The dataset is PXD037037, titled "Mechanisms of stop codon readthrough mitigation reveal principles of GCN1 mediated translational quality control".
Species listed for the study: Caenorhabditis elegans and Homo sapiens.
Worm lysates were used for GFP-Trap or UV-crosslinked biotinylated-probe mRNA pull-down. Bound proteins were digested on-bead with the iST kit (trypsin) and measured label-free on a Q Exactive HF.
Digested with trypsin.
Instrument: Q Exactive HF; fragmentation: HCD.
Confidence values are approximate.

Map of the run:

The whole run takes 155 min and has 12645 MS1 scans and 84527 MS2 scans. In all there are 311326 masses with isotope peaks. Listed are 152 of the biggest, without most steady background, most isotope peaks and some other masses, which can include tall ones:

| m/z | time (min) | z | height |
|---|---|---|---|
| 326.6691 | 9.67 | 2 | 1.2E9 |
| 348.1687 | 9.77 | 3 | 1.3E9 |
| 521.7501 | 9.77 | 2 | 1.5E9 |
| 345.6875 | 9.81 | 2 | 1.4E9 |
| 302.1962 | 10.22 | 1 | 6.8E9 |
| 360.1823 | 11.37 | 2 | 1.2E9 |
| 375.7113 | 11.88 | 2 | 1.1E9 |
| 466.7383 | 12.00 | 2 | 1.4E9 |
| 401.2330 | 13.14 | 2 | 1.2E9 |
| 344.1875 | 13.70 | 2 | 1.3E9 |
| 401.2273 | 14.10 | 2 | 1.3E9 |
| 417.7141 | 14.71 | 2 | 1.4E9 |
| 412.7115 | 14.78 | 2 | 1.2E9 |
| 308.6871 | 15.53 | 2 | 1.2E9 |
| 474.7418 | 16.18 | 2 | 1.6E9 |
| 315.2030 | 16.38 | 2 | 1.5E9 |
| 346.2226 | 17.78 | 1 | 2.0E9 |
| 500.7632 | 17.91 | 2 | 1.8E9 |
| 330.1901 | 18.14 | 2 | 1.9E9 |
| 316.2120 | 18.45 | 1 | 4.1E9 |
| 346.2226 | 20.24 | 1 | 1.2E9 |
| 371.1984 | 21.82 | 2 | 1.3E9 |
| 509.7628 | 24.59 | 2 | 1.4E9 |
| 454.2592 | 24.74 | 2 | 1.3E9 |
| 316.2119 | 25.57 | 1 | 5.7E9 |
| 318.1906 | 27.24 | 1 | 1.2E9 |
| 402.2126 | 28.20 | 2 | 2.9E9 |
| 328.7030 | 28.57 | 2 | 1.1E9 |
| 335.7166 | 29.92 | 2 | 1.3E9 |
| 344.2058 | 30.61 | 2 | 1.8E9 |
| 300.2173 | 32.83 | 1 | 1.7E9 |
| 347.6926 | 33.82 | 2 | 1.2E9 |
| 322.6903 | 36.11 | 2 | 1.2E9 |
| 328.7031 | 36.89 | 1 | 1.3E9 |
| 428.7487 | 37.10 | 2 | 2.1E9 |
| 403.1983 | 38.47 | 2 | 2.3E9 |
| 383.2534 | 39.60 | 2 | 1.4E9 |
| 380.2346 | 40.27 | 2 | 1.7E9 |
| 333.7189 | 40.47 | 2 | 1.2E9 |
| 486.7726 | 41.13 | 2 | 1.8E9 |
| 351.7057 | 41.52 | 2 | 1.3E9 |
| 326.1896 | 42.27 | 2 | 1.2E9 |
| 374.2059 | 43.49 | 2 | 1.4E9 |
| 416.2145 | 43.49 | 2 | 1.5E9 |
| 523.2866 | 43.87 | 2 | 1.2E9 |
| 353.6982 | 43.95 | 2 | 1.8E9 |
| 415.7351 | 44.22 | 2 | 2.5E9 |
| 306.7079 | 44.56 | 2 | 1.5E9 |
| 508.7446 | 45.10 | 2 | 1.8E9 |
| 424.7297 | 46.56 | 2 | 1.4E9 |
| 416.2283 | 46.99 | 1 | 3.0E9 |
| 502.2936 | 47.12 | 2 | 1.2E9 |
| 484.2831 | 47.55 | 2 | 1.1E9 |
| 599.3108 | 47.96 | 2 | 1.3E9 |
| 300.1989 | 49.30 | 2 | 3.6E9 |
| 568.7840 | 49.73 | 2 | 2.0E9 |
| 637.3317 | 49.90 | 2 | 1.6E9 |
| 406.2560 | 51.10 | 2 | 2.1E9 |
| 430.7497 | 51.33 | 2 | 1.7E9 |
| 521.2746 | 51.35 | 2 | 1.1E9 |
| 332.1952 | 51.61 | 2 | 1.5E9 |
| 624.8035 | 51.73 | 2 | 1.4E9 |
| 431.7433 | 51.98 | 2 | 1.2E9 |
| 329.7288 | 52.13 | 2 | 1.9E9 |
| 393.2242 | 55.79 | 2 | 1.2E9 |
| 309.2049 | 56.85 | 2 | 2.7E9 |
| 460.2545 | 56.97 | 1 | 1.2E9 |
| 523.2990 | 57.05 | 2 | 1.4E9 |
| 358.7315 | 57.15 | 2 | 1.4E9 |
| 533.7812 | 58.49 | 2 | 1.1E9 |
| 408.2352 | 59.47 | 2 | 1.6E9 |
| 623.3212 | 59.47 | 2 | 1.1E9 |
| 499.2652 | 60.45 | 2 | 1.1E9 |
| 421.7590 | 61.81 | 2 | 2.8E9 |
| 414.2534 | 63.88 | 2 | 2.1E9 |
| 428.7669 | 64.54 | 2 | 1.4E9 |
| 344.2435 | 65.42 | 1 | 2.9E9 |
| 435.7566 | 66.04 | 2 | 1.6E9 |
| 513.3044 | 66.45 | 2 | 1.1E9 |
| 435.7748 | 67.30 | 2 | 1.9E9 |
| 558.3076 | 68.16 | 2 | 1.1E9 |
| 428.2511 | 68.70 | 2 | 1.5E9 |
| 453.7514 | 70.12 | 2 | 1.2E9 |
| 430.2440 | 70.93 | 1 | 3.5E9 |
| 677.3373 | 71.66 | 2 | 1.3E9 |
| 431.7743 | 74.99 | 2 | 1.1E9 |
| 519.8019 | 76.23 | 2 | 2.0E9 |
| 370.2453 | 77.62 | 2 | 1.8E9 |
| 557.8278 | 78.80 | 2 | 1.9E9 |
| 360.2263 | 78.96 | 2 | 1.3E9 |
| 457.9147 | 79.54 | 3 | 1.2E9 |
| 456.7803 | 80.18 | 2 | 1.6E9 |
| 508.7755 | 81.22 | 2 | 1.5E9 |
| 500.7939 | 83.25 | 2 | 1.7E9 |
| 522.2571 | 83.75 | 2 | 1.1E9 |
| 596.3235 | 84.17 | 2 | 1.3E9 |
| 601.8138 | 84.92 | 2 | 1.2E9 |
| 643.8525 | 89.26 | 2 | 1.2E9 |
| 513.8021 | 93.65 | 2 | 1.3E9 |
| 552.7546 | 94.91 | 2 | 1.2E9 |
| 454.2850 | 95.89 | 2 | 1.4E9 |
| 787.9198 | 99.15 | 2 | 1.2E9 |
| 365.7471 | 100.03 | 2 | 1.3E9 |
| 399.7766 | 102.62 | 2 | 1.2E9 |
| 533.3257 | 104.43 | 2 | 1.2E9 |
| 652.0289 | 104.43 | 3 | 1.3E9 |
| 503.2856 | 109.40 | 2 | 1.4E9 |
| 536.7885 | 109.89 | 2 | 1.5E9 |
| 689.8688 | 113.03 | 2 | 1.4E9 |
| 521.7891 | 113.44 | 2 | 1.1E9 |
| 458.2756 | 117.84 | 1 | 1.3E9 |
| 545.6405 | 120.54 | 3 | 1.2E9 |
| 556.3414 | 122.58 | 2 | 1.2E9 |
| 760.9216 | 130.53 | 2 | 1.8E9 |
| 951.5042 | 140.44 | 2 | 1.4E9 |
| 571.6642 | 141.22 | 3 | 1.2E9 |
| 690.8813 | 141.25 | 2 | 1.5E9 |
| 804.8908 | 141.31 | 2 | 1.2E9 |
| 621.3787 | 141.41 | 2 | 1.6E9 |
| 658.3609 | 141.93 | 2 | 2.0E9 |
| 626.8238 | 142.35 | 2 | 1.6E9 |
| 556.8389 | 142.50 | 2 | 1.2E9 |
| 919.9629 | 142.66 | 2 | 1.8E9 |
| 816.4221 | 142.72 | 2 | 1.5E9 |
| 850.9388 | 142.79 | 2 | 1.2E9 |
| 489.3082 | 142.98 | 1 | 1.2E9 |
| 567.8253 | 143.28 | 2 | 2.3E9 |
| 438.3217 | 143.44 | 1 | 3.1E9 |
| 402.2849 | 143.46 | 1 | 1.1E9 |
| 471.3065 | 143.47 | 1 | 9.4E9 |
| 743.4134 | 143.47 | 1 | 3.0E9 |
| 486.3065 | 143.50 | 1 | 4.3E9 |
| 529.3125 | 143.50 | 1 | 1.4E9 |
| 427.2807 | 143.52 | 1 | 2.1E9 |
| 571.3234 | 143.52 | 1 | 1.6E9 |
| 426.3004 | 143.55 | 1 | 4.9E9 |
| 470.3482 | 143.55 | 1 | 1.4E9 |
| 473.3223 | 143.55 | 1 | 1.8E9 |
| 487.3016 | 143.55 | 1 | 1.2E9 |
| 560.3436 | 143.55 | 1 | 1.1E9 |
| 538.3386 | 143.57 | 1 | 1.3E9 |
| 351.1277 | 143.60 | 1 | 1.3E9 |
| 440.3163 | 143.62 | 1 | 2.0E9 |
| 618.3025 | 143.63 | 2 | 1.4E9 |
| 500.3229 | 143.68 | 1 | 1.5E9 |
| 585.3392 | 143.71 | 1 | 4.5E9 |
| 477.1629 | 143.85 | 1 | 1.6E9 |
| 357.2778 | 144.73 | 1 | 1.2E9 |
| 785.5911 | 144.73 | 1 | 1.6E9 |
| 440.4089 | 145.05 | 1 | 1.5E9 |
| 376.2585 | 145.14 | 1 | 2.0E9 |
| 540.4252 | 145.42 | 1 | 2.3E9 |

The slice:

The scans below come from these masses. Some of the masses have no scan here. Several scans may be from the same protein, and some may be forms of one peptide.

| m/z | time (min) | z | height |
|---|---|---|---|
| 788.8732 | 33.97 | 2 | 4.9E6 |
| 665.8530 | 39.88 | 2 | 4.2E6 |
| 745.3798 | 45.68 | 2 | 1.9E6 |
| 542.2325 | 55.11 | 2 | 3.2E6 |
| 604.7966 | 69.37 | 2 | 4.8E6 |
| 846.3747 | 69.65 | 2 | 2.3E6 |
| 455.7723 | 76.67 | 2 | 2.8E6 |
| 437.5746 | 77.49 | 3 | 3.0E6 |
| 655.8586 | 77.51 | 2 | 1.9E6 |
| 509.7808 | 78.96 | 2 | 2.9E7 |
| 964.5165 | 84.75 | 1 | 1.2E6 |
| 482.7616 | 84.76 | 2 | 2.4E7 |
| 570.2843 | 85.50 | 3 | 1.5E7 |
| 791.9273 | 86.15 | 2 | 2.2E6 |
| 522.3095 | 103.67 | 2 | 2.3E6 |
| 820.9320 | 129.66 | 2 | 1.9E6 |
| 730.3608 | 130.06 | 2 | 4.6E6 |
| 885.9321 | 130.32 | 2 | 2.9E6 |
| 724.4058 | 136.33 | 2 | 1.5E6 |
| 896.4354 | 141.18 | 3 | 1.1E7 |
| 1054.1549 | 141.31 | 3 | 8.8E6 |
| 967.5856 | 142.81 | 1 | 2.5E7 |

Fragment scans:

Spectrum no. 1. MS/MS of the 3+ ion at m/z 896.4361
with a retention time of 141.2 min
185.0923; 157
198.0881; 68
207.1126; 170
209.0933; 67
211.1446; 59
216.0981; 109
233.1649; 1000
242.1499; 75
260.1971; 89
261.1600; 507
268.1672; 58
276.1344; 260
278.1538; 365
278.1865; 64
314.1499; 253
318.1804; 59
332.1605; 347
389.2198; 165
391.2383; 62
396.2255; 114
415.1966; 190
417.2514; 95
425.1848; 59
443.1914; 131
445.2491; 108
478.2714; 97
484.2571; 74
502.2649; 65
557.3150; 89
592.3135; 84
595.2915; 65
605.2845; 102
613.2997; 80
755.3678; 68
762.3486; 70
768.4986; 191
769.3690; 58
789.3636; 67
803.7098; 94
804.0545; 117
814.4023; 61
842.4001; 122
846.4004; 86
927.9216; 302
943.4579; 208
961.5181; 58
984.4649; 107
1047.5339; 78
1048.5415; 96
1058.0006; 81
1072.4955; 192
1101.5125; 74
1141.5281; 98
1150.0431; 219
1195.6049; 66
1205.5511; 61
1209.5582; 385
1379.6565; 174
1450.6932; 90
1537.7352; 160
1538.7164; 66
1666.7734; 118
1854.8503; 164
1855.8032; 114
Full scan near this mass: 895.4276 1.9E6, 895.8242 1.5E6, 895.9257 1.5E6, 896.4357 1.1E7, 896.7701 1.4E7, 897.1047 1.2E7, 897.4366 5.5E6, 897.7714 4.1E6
ID: LFQPSFLGMESAGIHETSYNSIMK
Estimated probability: 99%
Could also be: n/a
Assigned peaks: 185.0923 -> PS internal; 198.0881 -> SAG-H2O internal; 216.0981 -> SAG internal; 233.1649 -> a(2); 242.1499 -> AGI internal; 261.1600 -> b(2); 276.1344 -> FQ internal; 278.1538 -> y(2); 314.1499 -> PSF-H2O internal; 318.1804 -> FLG internal; 332.1605 -> PSF internal; 389.2198 -> b(3); 391.2383 -> y(3); 478.2714 -> y(4); 502.2649 -> PSFLG internal; 592.3135 -> y(5); 605.2845 -> y(10)^2; 755.3678 -> y(6); 769.3690 -> y(14)^2; 842.4001 -> y(7); 927.9216 -> y(17)^2; 943.4579 -> y(8); 984.4649 -> y(18)^2; 1058.0006 -> y(19)^2; 1072.4955 -> y(9); 1101.5125 -> y(20)^2; 1141.5281 -> y(21)-NH3^2; 1150.0431 -> y(21)^2; 1209.5582 -> y(10); 1379.6565 -> y(12); 1450.6932 -> y(13); 1537.7352 -> y(14); 1666.7734 -> y(15); 1854.8503 -> y(17)

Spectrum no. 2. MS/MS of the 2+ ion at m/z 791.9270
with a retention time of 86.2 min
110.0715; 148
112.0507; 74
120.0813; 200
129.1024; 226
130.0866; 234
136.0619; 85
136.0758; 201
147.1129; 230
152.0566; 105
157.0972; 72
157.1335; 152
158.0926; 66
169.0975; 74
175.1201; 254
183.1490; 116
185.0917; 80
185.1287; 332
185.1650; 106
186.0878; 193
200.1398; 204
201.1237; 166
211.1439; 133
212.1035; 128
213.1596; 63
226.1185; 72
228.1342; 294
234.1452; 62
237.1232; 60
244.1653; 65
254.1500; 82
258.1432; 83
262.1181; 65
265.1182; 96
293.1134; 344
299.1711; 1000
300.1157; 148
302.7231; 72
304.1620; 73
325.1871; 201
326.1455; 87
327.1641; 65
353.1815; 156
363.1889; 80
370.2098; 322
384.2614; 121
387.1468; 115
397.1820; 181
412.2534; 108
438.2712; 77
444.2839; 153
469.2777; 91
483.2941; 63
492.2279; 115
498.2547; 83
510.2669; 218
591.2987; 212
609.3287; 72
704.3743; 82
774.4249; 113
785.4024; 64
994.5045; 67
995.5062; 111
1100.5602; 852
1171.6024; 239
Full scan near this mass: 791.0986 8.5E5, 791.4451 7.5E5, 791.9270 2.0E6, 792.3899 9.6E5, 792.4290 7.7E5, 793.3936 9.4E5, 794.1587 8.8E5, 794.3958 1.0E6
ID: IANLAPNNAIVESEK
Estimated probability: 99%
Could also be: n/a
Assigned peaks: 129.1024 -> y(1)-H2O; 130.0866 -> y(1)-NH3; 147.1129 -> y(1); 157.1335 -> a(2); 185.1287 -> b(2); 258.1432 -> y(2)-H2O; 299.1711 -> b(3); 326.1455 -> PNN internal; 363.1889 -> y(3); 370.2098 -> ANLA internal; 384.2614 -> a(4); 397.1820 -> APNN internal; 412.2534 -> b(4); 483.2941 -> b(5); 492.2279 -> y(4); 510.2669 -> PNNAI internal; 591.2987 -> y(5); 704.3743 -> y(6); 1100.5602 -> y(10); 1171.6024 -> y(11)

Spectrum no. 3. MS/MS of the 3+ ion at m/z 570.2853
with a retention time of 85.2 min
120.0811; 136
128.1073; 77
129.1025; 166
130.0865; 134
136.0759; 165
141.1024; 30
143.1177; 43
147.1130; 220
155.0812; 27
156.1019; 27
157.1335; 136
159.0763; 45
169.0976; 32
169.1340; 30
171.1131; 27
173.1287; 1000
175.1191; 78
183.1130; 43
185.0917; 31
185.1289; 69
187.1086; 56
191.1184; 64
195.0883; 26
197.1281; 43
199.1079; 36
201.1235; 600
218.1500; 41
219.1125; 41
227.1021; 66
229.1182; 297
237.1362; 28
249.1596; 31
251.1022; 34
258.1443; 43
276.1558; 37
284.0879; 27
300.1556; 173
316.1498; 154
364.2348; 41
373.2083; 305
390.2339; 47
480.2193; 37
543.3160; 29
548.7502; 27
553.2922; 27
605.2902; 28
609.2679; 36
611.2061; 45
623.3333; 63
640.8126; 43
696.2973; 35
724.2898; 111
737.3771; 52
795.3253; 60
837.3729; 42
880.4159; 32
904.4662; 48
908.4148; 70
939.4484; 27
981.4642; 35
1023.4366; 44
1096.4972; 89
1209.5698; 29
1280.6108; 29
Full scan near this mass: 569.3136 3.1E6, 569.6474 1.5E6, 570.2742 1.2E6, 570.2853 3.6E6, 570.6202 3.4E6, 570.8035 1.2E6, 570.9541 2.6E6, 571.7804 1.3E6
ID: TVDIALDEDGHGIPEK
Estimated probability: 99%
Could also be: n/a
Assigned peaks: 129.1025 -> y(1)-H2O; 130.0865 -> y(1)-NH3; 143.1177 -> GI-CO internal; 147.1130 -> y(1); 157.1335 -> IA-CO internal; 171.1131 -> GI internal; 173.1287 -> a(2); 183.1130 -> b(2)-H2O; 185.1289 -> IA internal; 187.1086 -> y(3)^2; 195.0883 -> GH internal; 199.1079 -> PE-CO internal; 201.1235 -> b(2); 227.1021 -> PE internal; 229.1182 -> DI internal; 258.1443 -> y(2)-H2O; 276.1558 -> y(2); 300.1556 -> DIA internal; 316.1498 -> b(3); 373.2083 -> y(3); 543.3160 -> y(5); 548.7502 -> y(10)^2; 605.2902 -> y(11)^2; 640.8126 -> y(12)^2; 981.4642 -> y(9); 1096.4972 -> y(10); 1209.5698 -> y(11); 1280.6108 -> y(12)

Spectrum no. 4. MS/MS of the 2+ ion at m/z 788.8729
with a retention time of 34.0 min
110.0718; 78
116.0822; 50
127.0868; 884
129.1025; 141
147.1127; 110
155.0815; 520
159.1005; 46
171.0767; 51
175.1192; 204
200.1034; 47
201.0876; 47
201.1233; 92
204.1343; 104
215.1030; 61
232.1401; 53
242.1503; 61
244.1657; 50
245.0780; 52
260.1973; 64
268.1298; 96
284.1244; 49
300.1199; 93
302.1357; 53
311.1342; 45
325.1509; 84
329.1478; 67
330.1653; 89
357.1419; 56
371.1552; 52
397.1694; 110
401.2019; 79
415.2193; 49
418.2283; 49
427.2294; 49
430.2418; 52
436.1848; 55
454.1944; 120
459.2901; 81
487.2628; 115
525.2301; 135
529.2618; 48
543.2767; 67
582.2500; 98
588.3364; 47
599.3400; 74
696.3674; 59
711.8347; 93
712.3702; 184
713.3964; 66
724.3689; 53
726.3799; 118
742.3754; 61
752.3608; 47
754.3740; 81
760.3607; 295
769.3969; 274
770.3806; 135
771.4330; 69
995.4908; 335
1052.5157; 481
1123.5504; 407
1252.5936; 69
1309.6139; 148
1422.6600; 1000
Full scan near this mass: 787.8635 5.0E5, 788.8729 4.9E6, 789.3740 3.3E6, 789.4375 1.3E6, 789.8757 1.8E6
ID: GPP(+15.99)GEAGPEGPQGPTGR
Estimated probability: 90%
Could also be: n/a
Assigned peaks: 127.0868 -> a(2); 155.0815 -> b(2); 171.0767 -> P(+15.99)G internal; 175.1192 -> y(1); 201.0876 -> EA internal; 232.1401 -> y(2); 268.1298 -> b(3); 284.1244 -> GPE internal; 300.1199 -> P(+15.99)GE internal; 325.1509 -> b(4); 371.1552 -> P(+15.99)GEA internal; 397.1694 -> PP(+15.99)GE internal; 430.2418 -> y(4); 436.1848 -> b(5)-H2O; 454.1944 -> b(5); 487.2628 -> y(5); 525.2301 -> b(6); 582.2500 -> b(7); 711.8347 -> y(15)^2; 712.3702 -> y(7); 760.3607 -> y(16)^2; 769.3969 -> y(8); 995.4908 -> y(10); 1052.5157 -> y(11); 1123.5504 -> y(12); 1252.5936 -> y(13); 1309.6139 -> y(14); 1422.6600 -> y(15)

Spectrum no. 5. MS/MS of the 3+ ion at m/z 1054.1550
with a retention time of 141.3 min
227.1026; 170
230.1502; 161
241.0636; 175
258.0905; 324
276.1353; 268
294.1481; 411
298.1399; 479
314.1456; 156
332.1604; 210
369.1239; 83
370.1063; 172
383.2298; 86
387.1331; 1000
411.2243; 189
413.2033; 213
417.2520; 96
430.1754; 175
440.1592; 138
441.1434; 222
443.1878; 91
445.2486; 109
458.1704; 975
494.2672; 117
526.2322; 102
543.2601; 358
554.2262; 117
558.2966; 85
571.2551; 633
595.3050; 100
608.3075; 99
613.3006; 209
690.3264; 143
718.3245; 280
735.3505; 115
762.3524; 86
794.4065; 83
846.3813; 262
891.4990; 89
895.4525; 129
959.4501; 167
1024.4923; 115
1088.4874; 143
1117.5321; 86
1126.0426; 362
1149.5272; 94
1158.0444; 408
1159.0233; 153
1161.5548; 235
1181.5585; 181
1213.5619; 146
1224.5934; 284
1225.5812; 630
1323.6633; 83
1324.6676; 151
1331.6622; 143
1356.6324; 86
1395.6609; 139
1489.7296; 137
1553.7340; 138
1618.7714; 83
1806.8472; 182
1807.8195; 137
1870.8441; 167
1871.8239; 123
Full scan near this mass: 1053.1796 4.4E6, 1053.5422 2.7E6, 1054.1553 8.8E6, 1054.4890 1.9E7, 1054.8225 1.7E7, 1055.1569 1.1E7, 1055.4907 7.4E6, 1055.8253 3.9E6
ID: C(+57.02)PEALFQPSFLGMESAGIHETSYNSIM(+15.99)K
Estimated probability: 99%
Could also be: n/a
Assigned peaks: 227.1026 -> PE internal; 230.1502 -> y(2)-CH4SO; 258.0905 -> b(2); 276.1353 -> y(2)-H2O; 294.1481 -> y(2); 298.1399 -> PEA internal; 332.1604 -> PSF internal; 369.1239 -> b(3)-H2O; 387.1331 -> b(3); 411.2243 -> PEAL internal; 430.1754 -> a(4); 440.1592 -> b(4)-H2O; 458.1704 -> b(4); 494.2672 -> y(4); 543.2601 -> a(5); 558.2966 -> PEALF internal; 571.2551 -> b(5); 608.3075 -> y(5); 690.3264 -> a(6); 718.3245 -> b(6); 794.4065 -> y(7)-CH4SO; 846.3813 -> b(7); 895.4525 -> y(8)-CH4SO; 959.4501 -> y(8); 1024.4923 -> y(9)-CH4SO; 1088.4874 -> y(9); 1126.0426 -> y(21)-CH4SO^2; 1149.5272 -> y(21)-NH3^2; 1158.0444 -> y(21)^2; 1161.5548 -> y(10)-CH4SO; 1213.5619 -> y(22)-NH3^2; 1331.6622 -> y(12)-CH4SO; 1395.6609 -> y(12); 1489.7296 -> y(14)-CH4SO; 1553.7340 -> y(14); 1618.7714 -> y(15)-CH4SO; 1870.8441 -> y(17)

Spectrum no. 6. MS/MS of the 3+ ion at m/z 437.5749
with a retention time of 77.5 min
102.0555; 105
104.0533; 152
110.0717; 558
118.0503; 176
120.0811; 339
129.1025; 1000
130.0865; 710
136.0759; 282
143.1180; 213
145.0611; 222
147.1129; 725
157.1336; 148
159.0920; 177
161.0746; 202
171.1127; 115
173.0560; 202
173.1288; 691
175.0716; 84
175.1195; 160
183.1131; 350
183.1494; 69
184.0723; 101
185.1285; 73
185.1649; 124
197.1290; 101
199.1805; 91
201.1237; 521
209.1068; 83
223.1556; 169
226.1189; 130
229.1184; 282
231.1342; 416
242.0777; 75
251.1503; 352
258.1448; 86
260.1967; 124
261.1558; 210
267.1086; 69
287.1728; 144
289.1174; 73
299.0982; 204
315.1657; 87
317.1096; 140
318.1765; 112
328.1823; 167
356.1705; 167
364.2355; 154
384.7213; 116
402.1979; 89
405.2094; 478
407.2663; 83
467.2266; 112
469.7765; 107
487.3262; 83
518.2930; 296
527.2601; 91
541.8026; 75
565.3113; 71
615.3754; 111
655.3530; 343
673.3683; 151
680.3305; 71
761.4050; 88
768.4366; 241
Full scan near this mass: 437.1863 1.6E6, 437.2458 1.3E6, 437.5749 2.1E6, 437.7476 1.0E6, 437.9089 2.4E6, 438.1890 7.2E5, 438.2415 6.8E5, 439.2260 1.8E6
ID: LDGSGILHISGNK
Estimated probability: 99%
Could also be: n/a
Assigned peaks: 110.0717 -> Imm-H; 129.1025 -> y(1)-H2O; 130.0865 -> y(1)-NH3; 147.1129 -> y(1); 201.1237 -> a(2); 229.1184 -> b(2); 258.1448 -> a(3); 261.1558 -> y(2); 315.1657 -> GSGI internal; 317.1096 -> DGSG internal; 318.1765 -> y(3); 328.1823 -> y(6)^2; 364.2355 -> ILH internal; 384.7213 -> y(7)^2; 405.2094 -> y(4); 469.7765 -> y(9)^2; 518.2930 -> y(5); 541.8026 -> y(11)^2; 655.3530 -> y(6); 768.4366 -> y(7)

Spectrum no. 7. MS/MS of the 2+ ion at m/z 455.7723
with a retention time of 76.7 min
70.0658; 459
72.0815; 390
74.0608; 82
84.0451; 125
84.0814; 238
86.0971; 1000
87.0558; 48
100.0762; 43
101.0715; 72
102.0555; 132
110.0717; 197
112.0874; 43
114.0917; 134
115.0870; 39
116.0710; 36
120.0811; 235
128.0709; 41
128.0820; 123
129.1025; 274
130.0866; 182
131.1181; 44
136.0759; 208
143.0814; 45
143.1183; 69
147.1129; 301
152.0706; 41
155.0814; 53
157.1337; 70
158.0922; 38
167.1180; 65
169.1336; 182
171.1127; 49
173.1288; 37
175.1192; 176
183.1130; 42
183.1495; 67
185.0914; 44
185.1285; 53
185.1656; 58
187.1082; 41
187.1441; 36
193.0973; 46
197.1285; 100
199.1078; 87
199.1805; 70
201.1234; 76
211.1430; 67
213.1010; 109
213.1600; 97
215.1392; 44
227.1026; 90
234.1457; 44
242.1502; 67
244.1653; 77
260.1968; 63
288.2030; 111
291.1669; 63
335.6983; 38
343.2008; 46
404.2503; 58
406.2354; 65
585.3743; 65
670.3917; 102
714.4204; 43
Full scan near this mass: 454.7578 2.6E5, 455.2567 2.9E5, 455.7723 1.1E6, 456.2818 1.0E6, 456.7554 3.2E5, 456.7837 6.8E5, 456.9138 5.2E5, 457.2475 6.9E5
ID: VPELLSPR
Estimated probability: 95%
Could also be: n/a
Assigned peaks: 70.0658 -> Imm-P; 72.0815 -> Imm-V; 84.0451 -> Imm-E-H2O; 86.0971 -> Imm-L/I; 102.0555 -> Imm-E; 112.0874 -> Imm-R-NH3; 158.0922 -> y(1)-NH3; 169.1336 -> a(2); 175.1192 -> y(1); 197.1285 -> b(2); 406.2354 -> y(7)^2; 585.3743 -> y(5); 714.4204 -> y(6)

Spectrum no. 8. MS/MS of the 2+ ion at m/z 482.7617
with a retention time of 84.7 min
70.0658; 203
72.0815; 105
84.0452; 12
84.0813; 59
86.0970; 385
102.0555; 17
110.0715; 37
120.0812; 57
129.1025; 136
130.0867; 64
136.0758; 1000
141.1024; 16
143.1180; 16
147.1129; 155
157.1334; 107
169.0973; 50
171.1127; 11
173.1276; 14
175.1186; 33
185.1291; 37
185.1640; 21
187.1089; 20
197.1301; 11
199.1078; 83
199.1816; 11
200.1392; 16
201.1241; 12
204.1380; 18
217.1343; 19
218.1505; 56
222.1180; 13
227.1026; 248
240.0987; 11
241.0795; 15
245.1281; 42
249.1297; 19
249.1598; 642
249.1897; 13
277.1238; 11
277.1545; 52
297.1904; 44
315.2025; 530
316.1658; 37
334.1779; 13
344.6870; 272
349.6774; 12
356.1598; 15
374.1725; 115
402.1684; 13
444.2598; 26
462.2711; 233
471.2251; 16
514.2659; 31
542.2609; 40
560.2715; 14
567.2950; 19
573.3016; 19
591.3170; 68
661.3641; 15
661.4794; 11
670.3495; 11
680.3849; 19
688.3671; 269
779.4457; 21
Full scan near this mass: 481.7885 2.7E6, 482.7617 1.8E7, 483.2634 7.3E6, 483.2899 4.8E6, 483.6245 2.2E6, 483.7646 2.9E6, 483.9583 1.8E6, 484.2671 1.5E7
ID: YLPEFPAK
Estimated probability: 99%
Could also be: n/a
Assigned peaks: 70.0658 -> Imm-P; 84.0452 -> Imm-E-H2O; 84.0813 -> Imm-K-NH3; 86.0970 -> Imm-L/I; 102.0555 -> Imm-E; 120.0812 -> Imm-F; 129.1025 -> y(1)-H2O; 130.0867 -> y(1)-NH3; 136.0758 -> Imm-Y; 141.1024 -> PA-CO internal; 147.1129 -> y(1); 169.0973 -> PA internal; 199.1078 -> PE-CO internal; 200.1392 -> y(2)-H2O; 201.1241 -> y(2)-NH3; 217.1343 -> FP-CO internal; 218.1505 -> y(2); 227.1026 -> PE internal; 245.1281 -> FP internal; 249.1598 -> a(2); 277.1545 -> b(2); 297.1904 -> y(3)-H2O; 315.2025 -> y(3); 316.1658 -> FPA internal; 344.6870 -> y(6)^2; 356.1598 -> PEF-H2O internal; 374.1725 -> PEF internal; 444.2598 -> y(4)-H2O; 462.2711 -> y(4); 471.2251 -> PEFP internal; 542.2609 -> PEFPA internal; 573.3016 -> y(5)-H2O; 591.3170 -> y(5); 670.3495 -> y(6)-H2O; 688.3671 -> y(6)

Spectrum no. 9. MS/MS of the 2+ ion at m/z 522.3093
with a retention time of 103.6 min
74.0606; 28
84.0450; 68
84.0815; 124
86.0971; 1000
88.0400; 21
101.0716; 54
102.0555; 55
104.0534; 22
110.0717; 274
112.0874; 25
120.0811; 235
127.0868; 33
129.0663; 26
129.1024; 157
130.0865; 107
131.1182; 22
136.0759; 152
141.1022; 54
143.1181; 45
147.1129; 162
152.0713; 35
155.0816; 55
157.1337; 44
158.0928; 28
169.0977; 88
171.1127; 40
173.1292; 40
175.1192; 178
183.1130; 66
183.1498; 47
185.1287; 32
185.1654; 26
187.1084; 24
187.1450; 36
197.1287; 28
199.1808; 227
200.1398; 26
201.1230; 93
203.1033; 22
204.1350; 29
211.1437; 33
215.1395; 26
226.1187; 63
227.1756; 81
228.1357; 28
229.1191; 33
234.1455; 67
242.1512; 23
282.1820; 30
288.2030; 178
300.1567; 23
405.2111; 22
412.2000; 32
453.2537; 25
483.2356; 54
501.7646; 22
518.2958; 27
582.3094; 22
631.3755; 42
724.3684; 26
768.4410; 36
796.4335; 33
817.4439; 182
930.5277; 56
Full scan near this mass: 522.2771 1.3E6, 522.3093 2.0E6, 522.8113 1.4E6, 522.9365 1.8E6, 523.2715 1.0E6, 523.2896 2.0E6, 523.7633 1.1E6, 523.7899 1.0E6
ID: ILGELLTER
Estimated probability: 99%
Could also be: n/a
Assigned peaks: 74.0606 -> Imm-T; 84.0450 -> Imm-E-H2O; 86.0971 -> Imm-L/I; 102.0555 -> Imm-E; 112.0874 -> Imm-R-NH3; 158.0928 -> y(1)-NH3; 175.1192 -> y(1); 199.1808 -> a(2); 227.1756 -> b(2); 300.1567 -> LGE internal; 405.2111 -> y(3); 518.2958 -> y(4); 631.3755 -> y(5); 817.4439 -> y(7); 930.5277 -> y(8)

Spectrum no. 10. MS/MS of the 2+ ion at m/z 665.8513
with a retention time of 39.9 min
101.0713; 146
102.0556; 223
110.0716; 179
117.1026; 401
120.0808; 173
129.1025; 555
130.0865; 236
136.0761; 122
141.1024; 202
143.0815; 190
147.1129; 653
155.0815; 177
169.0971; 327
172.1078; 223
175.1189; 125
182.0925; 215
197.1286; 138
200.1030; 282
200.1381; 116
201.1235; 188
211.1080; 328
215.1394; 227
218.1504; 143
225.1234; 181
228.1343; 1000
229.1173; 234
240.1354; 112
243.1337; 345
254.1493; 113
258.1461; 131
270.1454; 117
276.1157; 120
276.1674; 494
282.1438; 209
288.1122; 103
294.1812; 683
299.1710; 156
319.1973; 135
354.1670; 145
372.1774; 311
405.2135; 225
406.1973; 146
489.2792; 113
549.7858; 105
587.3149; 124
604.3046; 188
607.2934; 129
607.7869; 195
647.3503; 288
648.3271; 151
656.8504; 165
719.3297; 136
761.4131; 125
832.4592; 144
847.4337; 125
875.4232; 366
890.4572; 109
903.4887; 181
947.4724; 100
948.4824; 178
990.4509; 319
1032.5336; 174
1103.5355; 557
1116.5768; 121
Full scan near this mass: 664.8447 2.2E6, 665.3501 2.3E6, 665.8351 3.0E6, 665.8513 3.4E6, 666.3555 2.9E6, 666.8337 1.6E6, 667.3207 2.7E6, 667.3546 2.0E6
ID: QAVEAANQSLTAK
Estimated probability: 99%
Could also be: n/a
Assigned peaks: 101.0713 -> a(1); 102.0556 -> Imm-E; 129.1025 -> y(1)-H2O; 130.0865 -> y(1)-NH3; 147.1129 -> y(1); 172.1078 -> a(2); 182.0925 -> b(2)-H2O; 200.1030 -> b(2); 200.1381 -> y(2)-H2O; 201.1235 -> y(2)-NH3; 218.1504 -> y(2); 282.1438 -> b(3)-NH3; 299.1710 -> b(3); 319.1973 -> y(3); 656.8504 -> p-H2O^2; 761.4131 -> y(7); 832.4592 -> y(8); 903.4887 -> y(9); 1032.5336 -> y(10)

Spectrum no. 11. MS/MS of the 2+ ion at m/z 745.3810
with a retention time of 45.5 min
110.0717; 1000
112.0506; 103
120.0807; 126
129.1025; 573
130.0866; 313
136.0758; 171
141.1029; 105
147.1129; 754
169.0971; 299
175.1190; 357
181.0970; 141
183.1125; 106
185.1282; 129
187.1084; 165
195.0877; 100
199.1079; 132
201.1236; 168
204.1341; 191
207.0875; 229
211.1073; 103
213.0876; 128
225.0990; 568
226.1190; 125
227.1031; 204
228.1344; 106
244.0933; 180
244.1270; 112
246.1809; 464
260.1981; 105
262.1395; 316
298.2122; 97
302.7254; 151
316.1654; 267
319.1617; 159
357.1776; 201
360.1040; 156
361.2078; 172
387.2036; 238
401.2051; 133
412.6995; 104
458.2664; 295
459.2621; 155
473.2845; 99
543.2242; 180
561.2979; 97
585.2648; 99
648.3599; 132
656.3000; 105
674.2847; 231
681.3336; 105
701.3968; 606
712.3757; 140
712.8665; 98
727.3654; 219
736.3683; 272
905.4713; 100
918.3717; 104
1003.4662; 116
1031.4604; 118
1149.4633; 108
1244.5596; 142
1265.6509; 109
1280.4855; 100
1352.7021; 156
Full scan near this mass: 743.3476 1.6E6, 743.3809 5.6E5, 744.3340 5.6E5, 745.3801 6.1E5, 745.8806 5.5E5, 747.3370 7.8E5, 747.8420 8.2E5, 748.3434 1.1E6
ID: HSTTSAASVSSIDVK
Estimated probability: 99%
Could also be: n/a
Assigned peaks: 110.0717 -> Imm-H; 129.1025 -> y(1)-H2O; 130.0866 -> y(1)-NH3; 147.1129 -> y(1); 207.0875 -> b(2)-H2O; 225.0990 -> b(2); 246.1809 -> y(2); 361.2078 -> y(3); 412.6995 -> b(9)-H2O^2; 585.2648 -> b(6); 648.3599 -> y(6); 656.3000 -> b(7); 736.3683 -> p-H2O^2; 1244.5596 -> b(13); 1265.6509 -> y(13); 1352.7021 -> y(14)

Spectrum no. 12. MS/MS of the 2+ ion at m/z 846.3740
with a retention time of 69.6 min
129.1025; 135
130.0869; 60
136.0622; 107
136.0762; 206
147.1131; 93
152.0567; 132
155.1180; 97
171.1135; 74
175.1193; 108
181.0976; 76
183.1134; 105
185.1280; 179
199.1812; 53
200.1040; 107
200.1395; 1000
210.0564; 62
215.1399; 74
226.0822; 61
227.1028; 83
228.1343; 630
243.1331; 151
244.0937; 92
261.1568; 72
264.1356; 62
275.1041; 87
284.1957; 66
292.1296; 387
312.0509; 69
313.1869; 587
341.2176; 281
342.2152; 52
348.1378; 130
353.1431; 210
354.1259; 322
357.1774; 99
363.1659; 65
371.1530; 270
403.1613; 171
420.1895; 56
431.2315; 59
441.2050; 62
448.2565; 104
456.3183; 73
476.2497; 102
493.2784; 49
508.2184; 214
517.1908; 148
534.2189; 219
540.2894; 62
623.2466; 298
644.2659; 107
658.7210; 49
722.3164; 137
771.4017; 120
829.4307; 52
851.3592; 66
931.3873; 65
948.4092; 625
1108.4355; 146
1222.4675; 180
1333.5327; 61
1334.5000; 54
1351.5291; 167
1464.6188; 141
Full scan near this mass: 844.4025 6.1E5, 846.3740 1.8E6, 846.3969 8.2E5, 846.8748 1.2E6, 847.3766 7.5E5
ID: NILENC(+57.02)PEVDC(+57.02)SNK
Estimated probability: 99%
Could also be: n/a
Assigned peaks: 129.1025 -> y(1)-H2O; 130.0869 -> y(1)-NH3; 147.1131 -> y(1); 200.1395 -> a(2); 215.1399 -> LE-CO internal; 226.0822 -> EN-H2O internal; 227.1028 -> PE internal; 228.1343 -> b(2); 243.1331 -> LE internal; 244.0937 -> EN internal; 261.1568 -> y(2); 341.2176 -> b(3); 357.1774 -> LEN internal; 508.2184 -> y(4); 623.2466 -> y(5); 722.3164 -> y(6); 851.3592 -> y(7); 931.3873 -> y(8)-NH3; 948.4092 -> y(8); 1108.4355 -> y(9); 1333.5327 -> y(11)-H2O; 1334.5000 -> y(11)-NH3; 1351.5291 -> y(11); 1464.6188 -> y(12)

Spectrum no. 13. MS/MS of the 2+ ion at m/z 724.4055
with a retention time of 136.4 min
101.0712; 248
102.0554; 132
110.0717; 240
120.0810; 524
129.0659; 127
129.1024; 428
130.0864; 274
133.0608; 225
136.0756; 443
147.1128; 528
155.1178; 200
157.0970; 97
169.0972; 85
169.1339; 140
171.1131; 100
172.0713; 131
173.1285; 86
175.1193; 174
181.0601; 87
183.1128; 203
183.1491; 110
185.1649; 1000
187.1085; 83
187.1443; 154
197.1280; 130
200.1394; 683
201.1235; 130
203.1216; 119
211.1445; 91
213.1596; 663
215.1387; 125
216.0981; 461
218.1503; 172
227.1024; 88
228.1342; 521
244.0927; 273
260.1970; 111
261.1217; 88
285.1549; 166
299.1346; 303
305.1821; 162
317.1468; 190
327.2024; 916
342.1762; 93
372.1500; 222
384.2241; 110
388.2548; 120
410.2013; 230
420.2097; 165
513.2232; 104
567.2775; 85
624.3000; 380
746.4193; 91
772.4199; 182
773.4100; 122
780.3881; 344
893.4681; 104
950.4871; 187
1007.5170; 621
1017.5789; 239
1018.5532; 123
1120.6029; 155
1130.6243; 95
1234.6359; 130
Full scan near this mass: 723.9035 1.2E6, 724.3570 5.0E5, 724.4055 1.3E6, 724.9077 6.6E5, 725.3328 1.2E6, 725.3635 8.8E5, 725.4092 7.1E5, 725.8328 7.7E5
ID: TNTLGTINMLGLAK with an M+1 precursor
Estimated probability: 50%
Could also be: TNTIGTLNMLGLAK with an M+1 precursor, 50%
The I/L forms fit the peaks equally well.
Assigned peaks for the first candidate: 129.1024 -> y(1)-H2O; 130.0864 -> y(1)-NH3; 147.1128 -> y(1); 200.1394 -> y(2)-H2O; 201.1235 -> y(2)-NH3; 216.0981 -> b(2); 218.1503 -> y(2); 299.1346 -> b(3)-H2O; 317.1468 -> b(3); 388.2548 -> y(4); 746.4193 -> y(7); 1017.5789 -> y(10)
Further peaks fit a co-eluting peptide: VINIGGLGVGFDSAK (2+, m/z 723.90): 213.1596 -> b(2); 305.1821 -> y(3); 327.2024 -> b(3); 420.2097 -> y(4); 567.2775 -> y(5); 624.3000 -> y(6); 780.3881 -> y(8); 893.4681 -> y(9); 1007.5170 -> y(11); 1120.6029 -> y(12); 1234.6359 -> y(13)

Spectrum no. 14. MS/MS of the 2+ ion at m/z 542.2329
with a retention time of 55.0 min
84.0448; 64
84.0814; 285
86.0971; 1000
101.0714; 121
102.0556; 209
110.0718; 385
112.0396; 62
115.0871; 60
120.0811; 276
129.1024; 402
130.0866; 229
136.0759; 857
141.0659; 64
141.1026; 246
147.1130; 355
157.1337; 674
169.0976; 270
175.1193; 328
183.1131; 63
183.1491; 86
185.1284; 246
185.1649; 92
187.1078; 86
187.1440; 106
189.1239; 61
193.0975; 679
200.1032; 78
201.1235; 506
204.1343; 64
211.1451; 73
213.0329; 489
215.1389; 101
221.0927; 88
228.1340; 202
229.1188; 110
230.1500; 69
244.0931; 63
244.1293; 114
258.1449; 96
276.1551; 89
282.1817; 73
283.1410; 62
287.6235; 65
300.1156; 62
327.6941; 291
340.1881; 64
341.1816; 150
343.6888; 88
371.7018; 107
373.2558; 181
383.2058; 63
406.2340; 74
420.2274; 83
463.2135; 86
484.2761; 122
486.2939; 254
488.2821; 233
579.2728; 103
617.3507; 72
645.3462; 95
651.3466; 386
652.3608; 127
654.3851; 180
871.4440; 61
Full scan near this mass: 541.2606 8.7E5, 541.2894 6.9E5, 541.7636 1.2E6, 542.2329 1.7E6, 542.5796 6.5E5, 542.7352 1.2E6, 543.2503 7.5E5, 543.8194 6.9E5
ID: DLEFDGSDGK with an M+1 precursor
Estimated probability: 35%
Could also be: n/a
Assigned peaks: 84.0448 -> Imm-E-H2O; 84.0814 -> Imm-K-NH3; 86.0971 -> Imm-L/I; 102.0556 -> Imm-E; 120.0811 -> Imm-F; 129.1024 -> y(1)-H2O; 130.0866 -> y(1)-NH3; 147.1130 -> y(1); 187.1078 -> y(2)-NH3; 201.1235 -> a(2); 204.1343 -> y(2); 229.1188 -> b(2); 463.2135 -> y(5)

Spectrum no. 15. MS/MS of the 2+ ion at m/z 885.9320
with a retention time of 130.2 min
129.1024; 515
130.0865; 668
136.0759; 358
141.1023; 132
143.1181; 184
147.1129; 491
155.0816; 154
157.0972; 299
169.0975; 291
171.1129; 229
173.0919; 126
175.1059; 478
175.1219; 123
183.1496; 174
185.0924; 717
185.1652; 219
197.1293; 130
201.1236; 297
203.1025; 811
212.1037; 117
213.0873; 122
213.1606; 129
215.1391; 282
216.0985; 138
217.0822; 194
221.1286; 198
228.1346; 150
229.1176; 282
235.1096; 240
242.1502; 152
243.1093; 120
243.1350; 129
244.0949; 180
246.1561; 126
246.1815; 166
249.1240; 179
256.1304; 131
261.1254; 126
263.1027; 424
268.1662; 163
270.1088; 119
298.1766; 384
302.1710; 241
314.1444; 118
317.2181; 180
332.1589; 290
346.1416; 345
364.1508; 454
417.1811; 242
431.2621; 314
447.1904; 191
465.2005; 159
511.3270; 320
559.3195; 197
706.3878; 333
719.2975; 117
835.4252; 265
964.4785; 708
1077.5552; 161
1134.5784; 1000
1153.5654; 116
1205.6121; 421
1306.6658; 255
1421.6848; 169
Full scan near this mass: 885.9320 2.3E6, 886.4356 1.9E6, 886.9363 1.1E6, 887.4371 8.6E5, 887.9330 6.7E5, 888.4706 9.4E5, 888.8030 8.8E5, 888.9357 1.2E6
ID: TTFDTAGIEEFQNAVK
Estimated probability: 99%
Could also be: n/a
Assigned peaks: 129.1024 -> y(1)-H2O; 130.0865 -> y(1)-NH3; 143.1181 -> GI-CO internal; 147.1129 -> y(1); 155.0816 -> TA-H2O internal; 171.1129 -> GI internal; 173.0919 -> TA internal; 175.1059 -> a(2); 185.0924 -> b(2)-H2O; 203.1025 -> b(2); 215.1391 -> IE-CO internal; 217.0822 -> DT internal; 221.1286 -> TF-CO internal; 235.1096 -> FD-CO internal; 242.1502 -> AGI internal; 243.1093 -> QN internal; 243.1350 -> IE internal; 246.1815 -> y(2); 249.1240 -> TF internal; 263.1027 -> FD internal; 314.1444 -> QNA internal; 317.2181 -> y(3); 332.1589 -> b(3)-H2O; 346.1416 -> TFD-H2O internal; 364.1508 -> TFD internal; 431.2621 -> y(4); 447.1904 -> b(4)-H2O; 465.2005 -> b(4); 559.3195 -> y(5); 706.3878 -> y(6); 835.4252 -> y(7); 964.4785 -> y(8); 1077.5552 -> y(9); 1134.5784 -> y(10); 1205.6121 -> y(11); 1306.6658 -> y(12); 1421.6848 -> y(13)

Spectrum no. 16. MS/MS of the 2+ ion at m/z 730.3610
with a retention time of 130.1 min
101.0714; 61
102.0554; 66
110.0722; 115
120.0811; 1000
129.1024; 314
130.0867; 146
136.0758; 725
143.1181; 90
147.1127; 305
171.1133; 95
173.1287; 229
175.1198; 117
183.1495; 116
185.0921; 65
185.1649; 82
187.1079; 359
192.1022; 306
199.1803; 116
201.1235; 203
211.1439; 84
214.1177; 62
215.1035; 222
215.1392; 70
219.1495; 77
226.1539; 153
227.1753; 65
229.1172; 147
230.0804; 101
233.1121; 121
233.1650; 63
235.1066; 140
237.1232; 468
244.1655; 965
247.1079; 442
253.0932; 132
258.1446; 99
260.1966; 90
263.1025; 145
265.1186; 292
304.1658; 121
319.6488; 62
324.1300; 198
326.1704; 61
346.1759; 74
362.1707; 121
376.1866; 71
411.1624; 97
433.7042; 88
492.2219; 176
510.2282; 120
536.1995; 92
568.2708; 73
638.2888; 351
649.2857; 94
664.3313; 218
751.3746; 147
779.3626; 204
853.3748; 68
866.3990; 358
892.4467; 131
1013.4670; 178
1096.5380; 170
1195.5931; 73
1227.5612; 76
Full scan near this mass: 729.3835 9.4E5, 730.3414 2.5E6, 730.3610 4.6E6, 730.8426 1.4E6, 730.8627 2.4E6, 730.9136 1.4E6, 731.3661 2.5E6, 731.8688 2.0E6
ID: YTVGFIDGTFDPK
Estimated probability: 99%
Could also be: n/a
Assigned peaks: 120.0811 -> Imm-F; 129.1024 -> y(1)-H2O; 130.0867 -> y(1)-NH3; 136.0758 -> Imm-Y; 147.1127 -> y(1); 173.1287 -> TV-CO internal; 201.1235 -> TV internal; 226.1539 -> y(2)-H2O; 229.1172 -> ID internal; 235.1066 -> FD-CO internal; 237.1232 -> a(2); 244.1655 -> y(2); 247.1079 -> b(2)-H2O; 258.1446 -> TVG internal; 263.1025 -> FD internal; 265.1186 -> b(2); 304.1658 -> VGF internal; 346.1759 -> b(3)-H2O; 376.1866 -> FID internal; 568.2708 -> b(5); 664.3313 -> y(6); 779.3626 -> y(7); 892.4467 -> y(8); 1096.5380 -> y(10); 1195.5931 -> y(11)

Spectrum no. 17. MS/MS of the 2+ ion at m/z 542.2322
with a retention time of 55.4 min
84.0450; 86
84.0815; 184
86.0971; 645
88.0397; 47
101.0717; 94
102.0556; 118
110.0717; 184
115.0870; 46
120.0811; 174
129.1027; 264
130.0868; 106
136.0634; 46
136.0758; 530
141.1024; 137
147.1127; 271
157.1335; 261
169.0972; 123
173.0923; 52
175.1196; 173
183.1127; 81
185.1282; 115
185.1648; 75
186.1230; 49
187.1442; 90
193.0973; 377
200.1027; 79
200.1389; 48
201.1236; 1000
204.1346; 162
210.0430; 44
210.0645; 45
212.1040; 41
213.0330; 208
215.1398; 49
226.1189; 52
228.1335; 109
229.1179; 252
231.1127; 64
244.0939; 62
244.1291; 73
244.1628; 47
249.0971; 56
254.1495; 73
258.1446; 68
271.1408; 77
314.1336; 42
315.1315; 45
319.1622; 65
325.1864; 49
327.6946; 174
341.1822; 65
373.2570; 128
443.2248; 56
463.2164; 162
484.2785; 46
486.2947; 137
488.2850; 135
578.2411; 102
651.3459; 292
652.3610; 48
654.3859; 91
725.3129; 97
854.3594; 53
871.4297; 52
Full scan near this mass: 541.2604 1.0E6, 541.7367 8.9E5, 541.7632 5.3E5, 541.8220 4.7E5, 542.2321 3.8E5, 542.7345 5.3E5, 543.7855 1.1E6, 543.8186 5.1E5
ID: DLEFDGSDGK with an M+1 precursor
Estimated probability: 90%
Could also be: n/a
Assigned peaks: 84.0450 -> Imm-E-H2O; 84.0815 -> Imm-K-NH3; 86.0971 -> Imm-L/I; 88.0397 -> a(1); 102.0556 -> Imm-E; 120.0811 -> Imm-F; 129.1027 -> y(1)-H2O; 130.0868 -> y(1)-NH3; 147.1127 -> y(1); 186.1230 -> y(2)-H2O; 201.1236 -> a(2); 204.1346 -> y(2); 229.1179 -> b(2); 319.1622 -> y(3); 463.2164 -> y(5); 578.2411 -> y(6); 725.3129 -> y(7); 854.3594 -> y(8)

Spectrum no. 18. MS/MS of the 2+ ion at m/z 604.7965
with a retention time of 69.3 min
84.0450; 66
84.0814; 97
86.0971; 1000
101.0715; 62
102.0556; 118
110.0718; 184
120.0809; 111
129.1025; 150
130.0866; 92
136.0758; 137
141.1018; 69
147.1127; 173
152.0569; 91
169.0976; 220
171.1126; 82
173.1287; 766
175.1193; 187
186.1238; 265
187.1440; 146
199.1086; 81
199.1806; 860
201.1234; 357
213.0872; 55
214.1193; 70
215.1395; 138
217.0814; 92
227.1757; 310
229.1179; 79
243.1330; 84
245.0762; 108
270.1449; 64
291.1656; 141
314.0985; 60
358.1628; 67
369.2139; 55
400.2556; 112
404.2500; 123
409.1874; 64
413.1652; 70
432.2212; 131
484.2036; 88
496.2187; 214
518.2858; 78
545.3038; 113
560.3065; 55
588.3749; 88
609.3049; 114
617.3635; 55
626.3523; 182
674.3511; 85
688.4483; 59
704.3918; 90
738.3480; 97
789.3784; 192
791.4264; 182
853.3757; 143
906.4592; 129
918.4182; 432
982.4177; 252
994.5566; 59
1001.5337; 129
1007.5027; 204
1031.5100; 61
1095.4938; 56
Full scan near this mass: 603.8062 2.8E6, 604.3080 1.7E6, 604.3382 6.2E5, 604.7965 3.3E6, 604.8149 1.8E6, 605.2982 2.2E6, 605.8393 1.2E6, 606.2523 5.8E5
ID: LLEDELSSM(+15.99)R
Estimated probability: 99%
Could also be: n/a
Assigned peaks: 84.0450 -> Imm-E-H2O; 86.0971 -> Imm-L/I; 102.0556 -> Imm-E; 175.1193 -> y(1); 199.1806 -> a(2); 227.1757 -> b(2); 358.1628 -> LED internal; 409.1874 -> y(3); 432.2212 -> y(4)-CH4SO; 496.2187 -> y(4); 545.3038 -> y(5)-CH4SO; 609.3049 -> y(5); 674.3511 -> y(6)-CH4SO; 738.3480 -> y(6); 789.3784 -> y(7)-CH4SO; 853.3757 -> y(7); 918.4182 -> y(8)-CH4SO; 982.4177 -> y(8); 1031.5100 -> y(9)-CH4SO; 1095.4938 -> y(9)

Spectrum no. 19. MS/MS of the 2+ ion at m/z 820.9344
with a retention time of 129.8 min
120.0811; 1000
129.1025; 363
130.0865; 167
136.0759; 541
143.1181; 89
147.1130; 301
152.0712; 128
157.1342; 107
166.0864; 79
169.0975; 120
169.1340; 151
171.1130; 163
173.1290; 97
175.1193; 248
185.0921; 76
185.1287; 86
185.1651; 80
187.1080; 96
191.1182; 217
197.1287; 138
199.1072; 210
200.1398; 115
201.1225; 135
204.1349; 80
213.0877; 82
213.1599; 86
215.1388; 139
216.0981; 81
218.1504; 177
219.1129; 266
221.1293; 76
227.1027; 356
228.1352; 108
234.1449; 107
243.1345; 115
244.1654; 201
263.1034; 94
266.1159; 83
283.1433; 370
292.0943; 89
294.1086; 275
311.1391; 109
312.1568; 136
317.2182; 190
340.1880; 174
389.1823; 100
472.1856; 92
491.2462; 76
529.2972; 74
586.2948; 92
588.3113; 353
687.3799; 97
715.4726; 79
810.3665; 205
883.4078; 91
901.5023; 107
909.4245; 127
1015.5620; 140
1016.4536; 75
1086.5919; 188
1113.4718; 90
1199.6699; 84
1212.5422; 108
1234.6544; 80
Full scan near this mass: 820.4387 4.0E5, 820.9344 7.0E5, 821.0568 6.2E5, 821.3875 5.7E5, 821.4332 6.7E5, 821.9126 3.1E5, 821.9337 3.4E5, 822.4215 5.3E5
ID: FASTFDQEATLIVAK
Estimated probability: 90%
Could also be: n/a
Assigned peaks: 120.0811 -> Imm-F; 129.1025 -> y(1)-H2O; 130.0865 -> y(1)-NH3; 147.1130 -> y(1); 191.1182 -> a(2); 200.1398 -> y(2)-H2O; 201.1225 -> y(2)-NH3; 218.1504 -> y(2); 219.1129 -> b(2); 317.2182 -> y(3); 389.1823 -> b(4)-H2O; 715.4726 -> y(7)
Further peaks fit a co-eluting peptide: LGPDGKGEDEDVPELVGDFDAASK (3+, m/z 820.72): 171.1130 -> b(2); 234.1449 -> y(2); 491.2462 -> y(5); 810.3665 -> y(8); 1113.4718 -> b(11); 1212.5422 -> b(12)

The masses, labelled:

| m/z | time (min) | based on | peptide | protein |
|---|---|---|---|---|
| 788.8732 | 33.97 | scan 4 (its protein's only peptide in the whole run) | GPP(+15.99)GEAGPEGPQGPTGR | rol-6 (rests on one peptide) |
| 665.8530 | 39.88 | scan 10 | QAVEAANQSLTAK | coq-3 |
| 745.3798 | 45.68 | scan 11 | HSTTSAASVSSIDVK | coq-3 |
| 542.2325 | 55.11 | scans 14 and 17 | DLEFDGSDGK with an M+1 precursor | WSN domain-containing protein (O16728) |
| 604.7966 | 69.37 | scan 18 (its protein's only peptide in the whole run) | LLEDELSSM(+15.99)R | sqv-1 (rests on one peptide) |
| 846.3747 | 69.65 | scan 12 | NILENC(+57.02)PEVDC(+57.02)SNK | lact-9 |
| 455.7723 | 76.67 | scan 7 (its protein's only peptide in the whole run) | VPELLSPR | mtq-2 (rests on one peptide) |
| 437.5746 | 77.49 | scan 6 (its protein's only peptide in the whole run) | LDGSGILHISGNK | hsp-12.3 (rests on one peptide) |
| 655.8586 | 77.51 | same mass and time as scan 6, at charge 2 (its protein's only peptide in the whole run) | LDGSGILHISGNK | hsp-12.3 (rests on one peptide) |
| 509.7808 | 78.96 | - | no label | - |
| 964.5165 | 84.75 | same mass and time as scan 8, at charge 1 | YLPEFPAK | lact-9 |
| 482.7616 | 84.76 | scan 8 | YLPEFPAK | lact-9 |
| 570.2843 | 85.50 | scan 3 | TVDIALDEDGHGIPEK | WSN domain-containing protein (O16728) |
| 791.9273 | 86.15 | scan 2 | IANLAPNNAIVESEK | WSN domain-containing protein (O16728) |
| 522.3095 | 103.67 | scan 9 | ILGELLTER | dap-3 |
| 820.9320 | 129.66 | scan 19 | FASTFDQEATLIVAK | ppgn-1 |
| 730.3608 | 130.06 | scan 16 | YTVGFIDGTFDPK | WSN domain-containing protein (O16728) |
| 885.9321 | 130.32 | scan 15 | TTFDTAGIEEFQNAVK | WSN domain-containing protein (O16728) |
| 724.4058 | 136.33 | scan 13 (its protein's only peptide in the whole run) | TNTLGTINMLGLAK with an M+1 precursor (I or L uncertain) | sqv-1 (rests on one peptide) |
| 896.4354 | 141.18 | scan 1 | LFQPSFLGMESAGIHETSYNSIMK | act-4 (or a close relative) |
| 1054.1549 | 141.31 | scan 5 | C(+57.02)PEALFQPSFLGMESAGIHETSYNSIM(+15.99)K | act-4 (or a close relative) |
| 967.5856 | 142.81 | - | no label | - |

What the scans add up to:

- Scans 1 and 5: 2 peptides of Actin-4 (act-4, P10986). These scans cover residues 258-285 of its 376 residues. Each could also come from a close relative.
- Scans 2, 3, 15, 16 and 17: 5 peptides of WSN domain-containing protein (CELE_K09F6.3, O16728). These scans cover residues 177-192, 327-339, 997-1011 and 1313-1338 of its 1391 residues. Scan 14 may belong here too.
- Scans 8 and 12: 2 peptides of Beta-lactamase-related domain-containing protein (lact-9, O62481). These scans cover residues 123-130 and 266-279 of its 407 residues.
- Scans 10 and 11: 2 peptides of Ubiquinone biosynthesis O-methyltransferase, mitochondrial (coq-3, O18235). These scans cover residues 17-31 and 108-120 of its 268 residues.
- Scans 13 and 18: 2 peptides of UDP-glucuronate decarboxylase (sqv-1, G5EF65). These scans cover residues 87-96 and 226-239 of its 467 residues.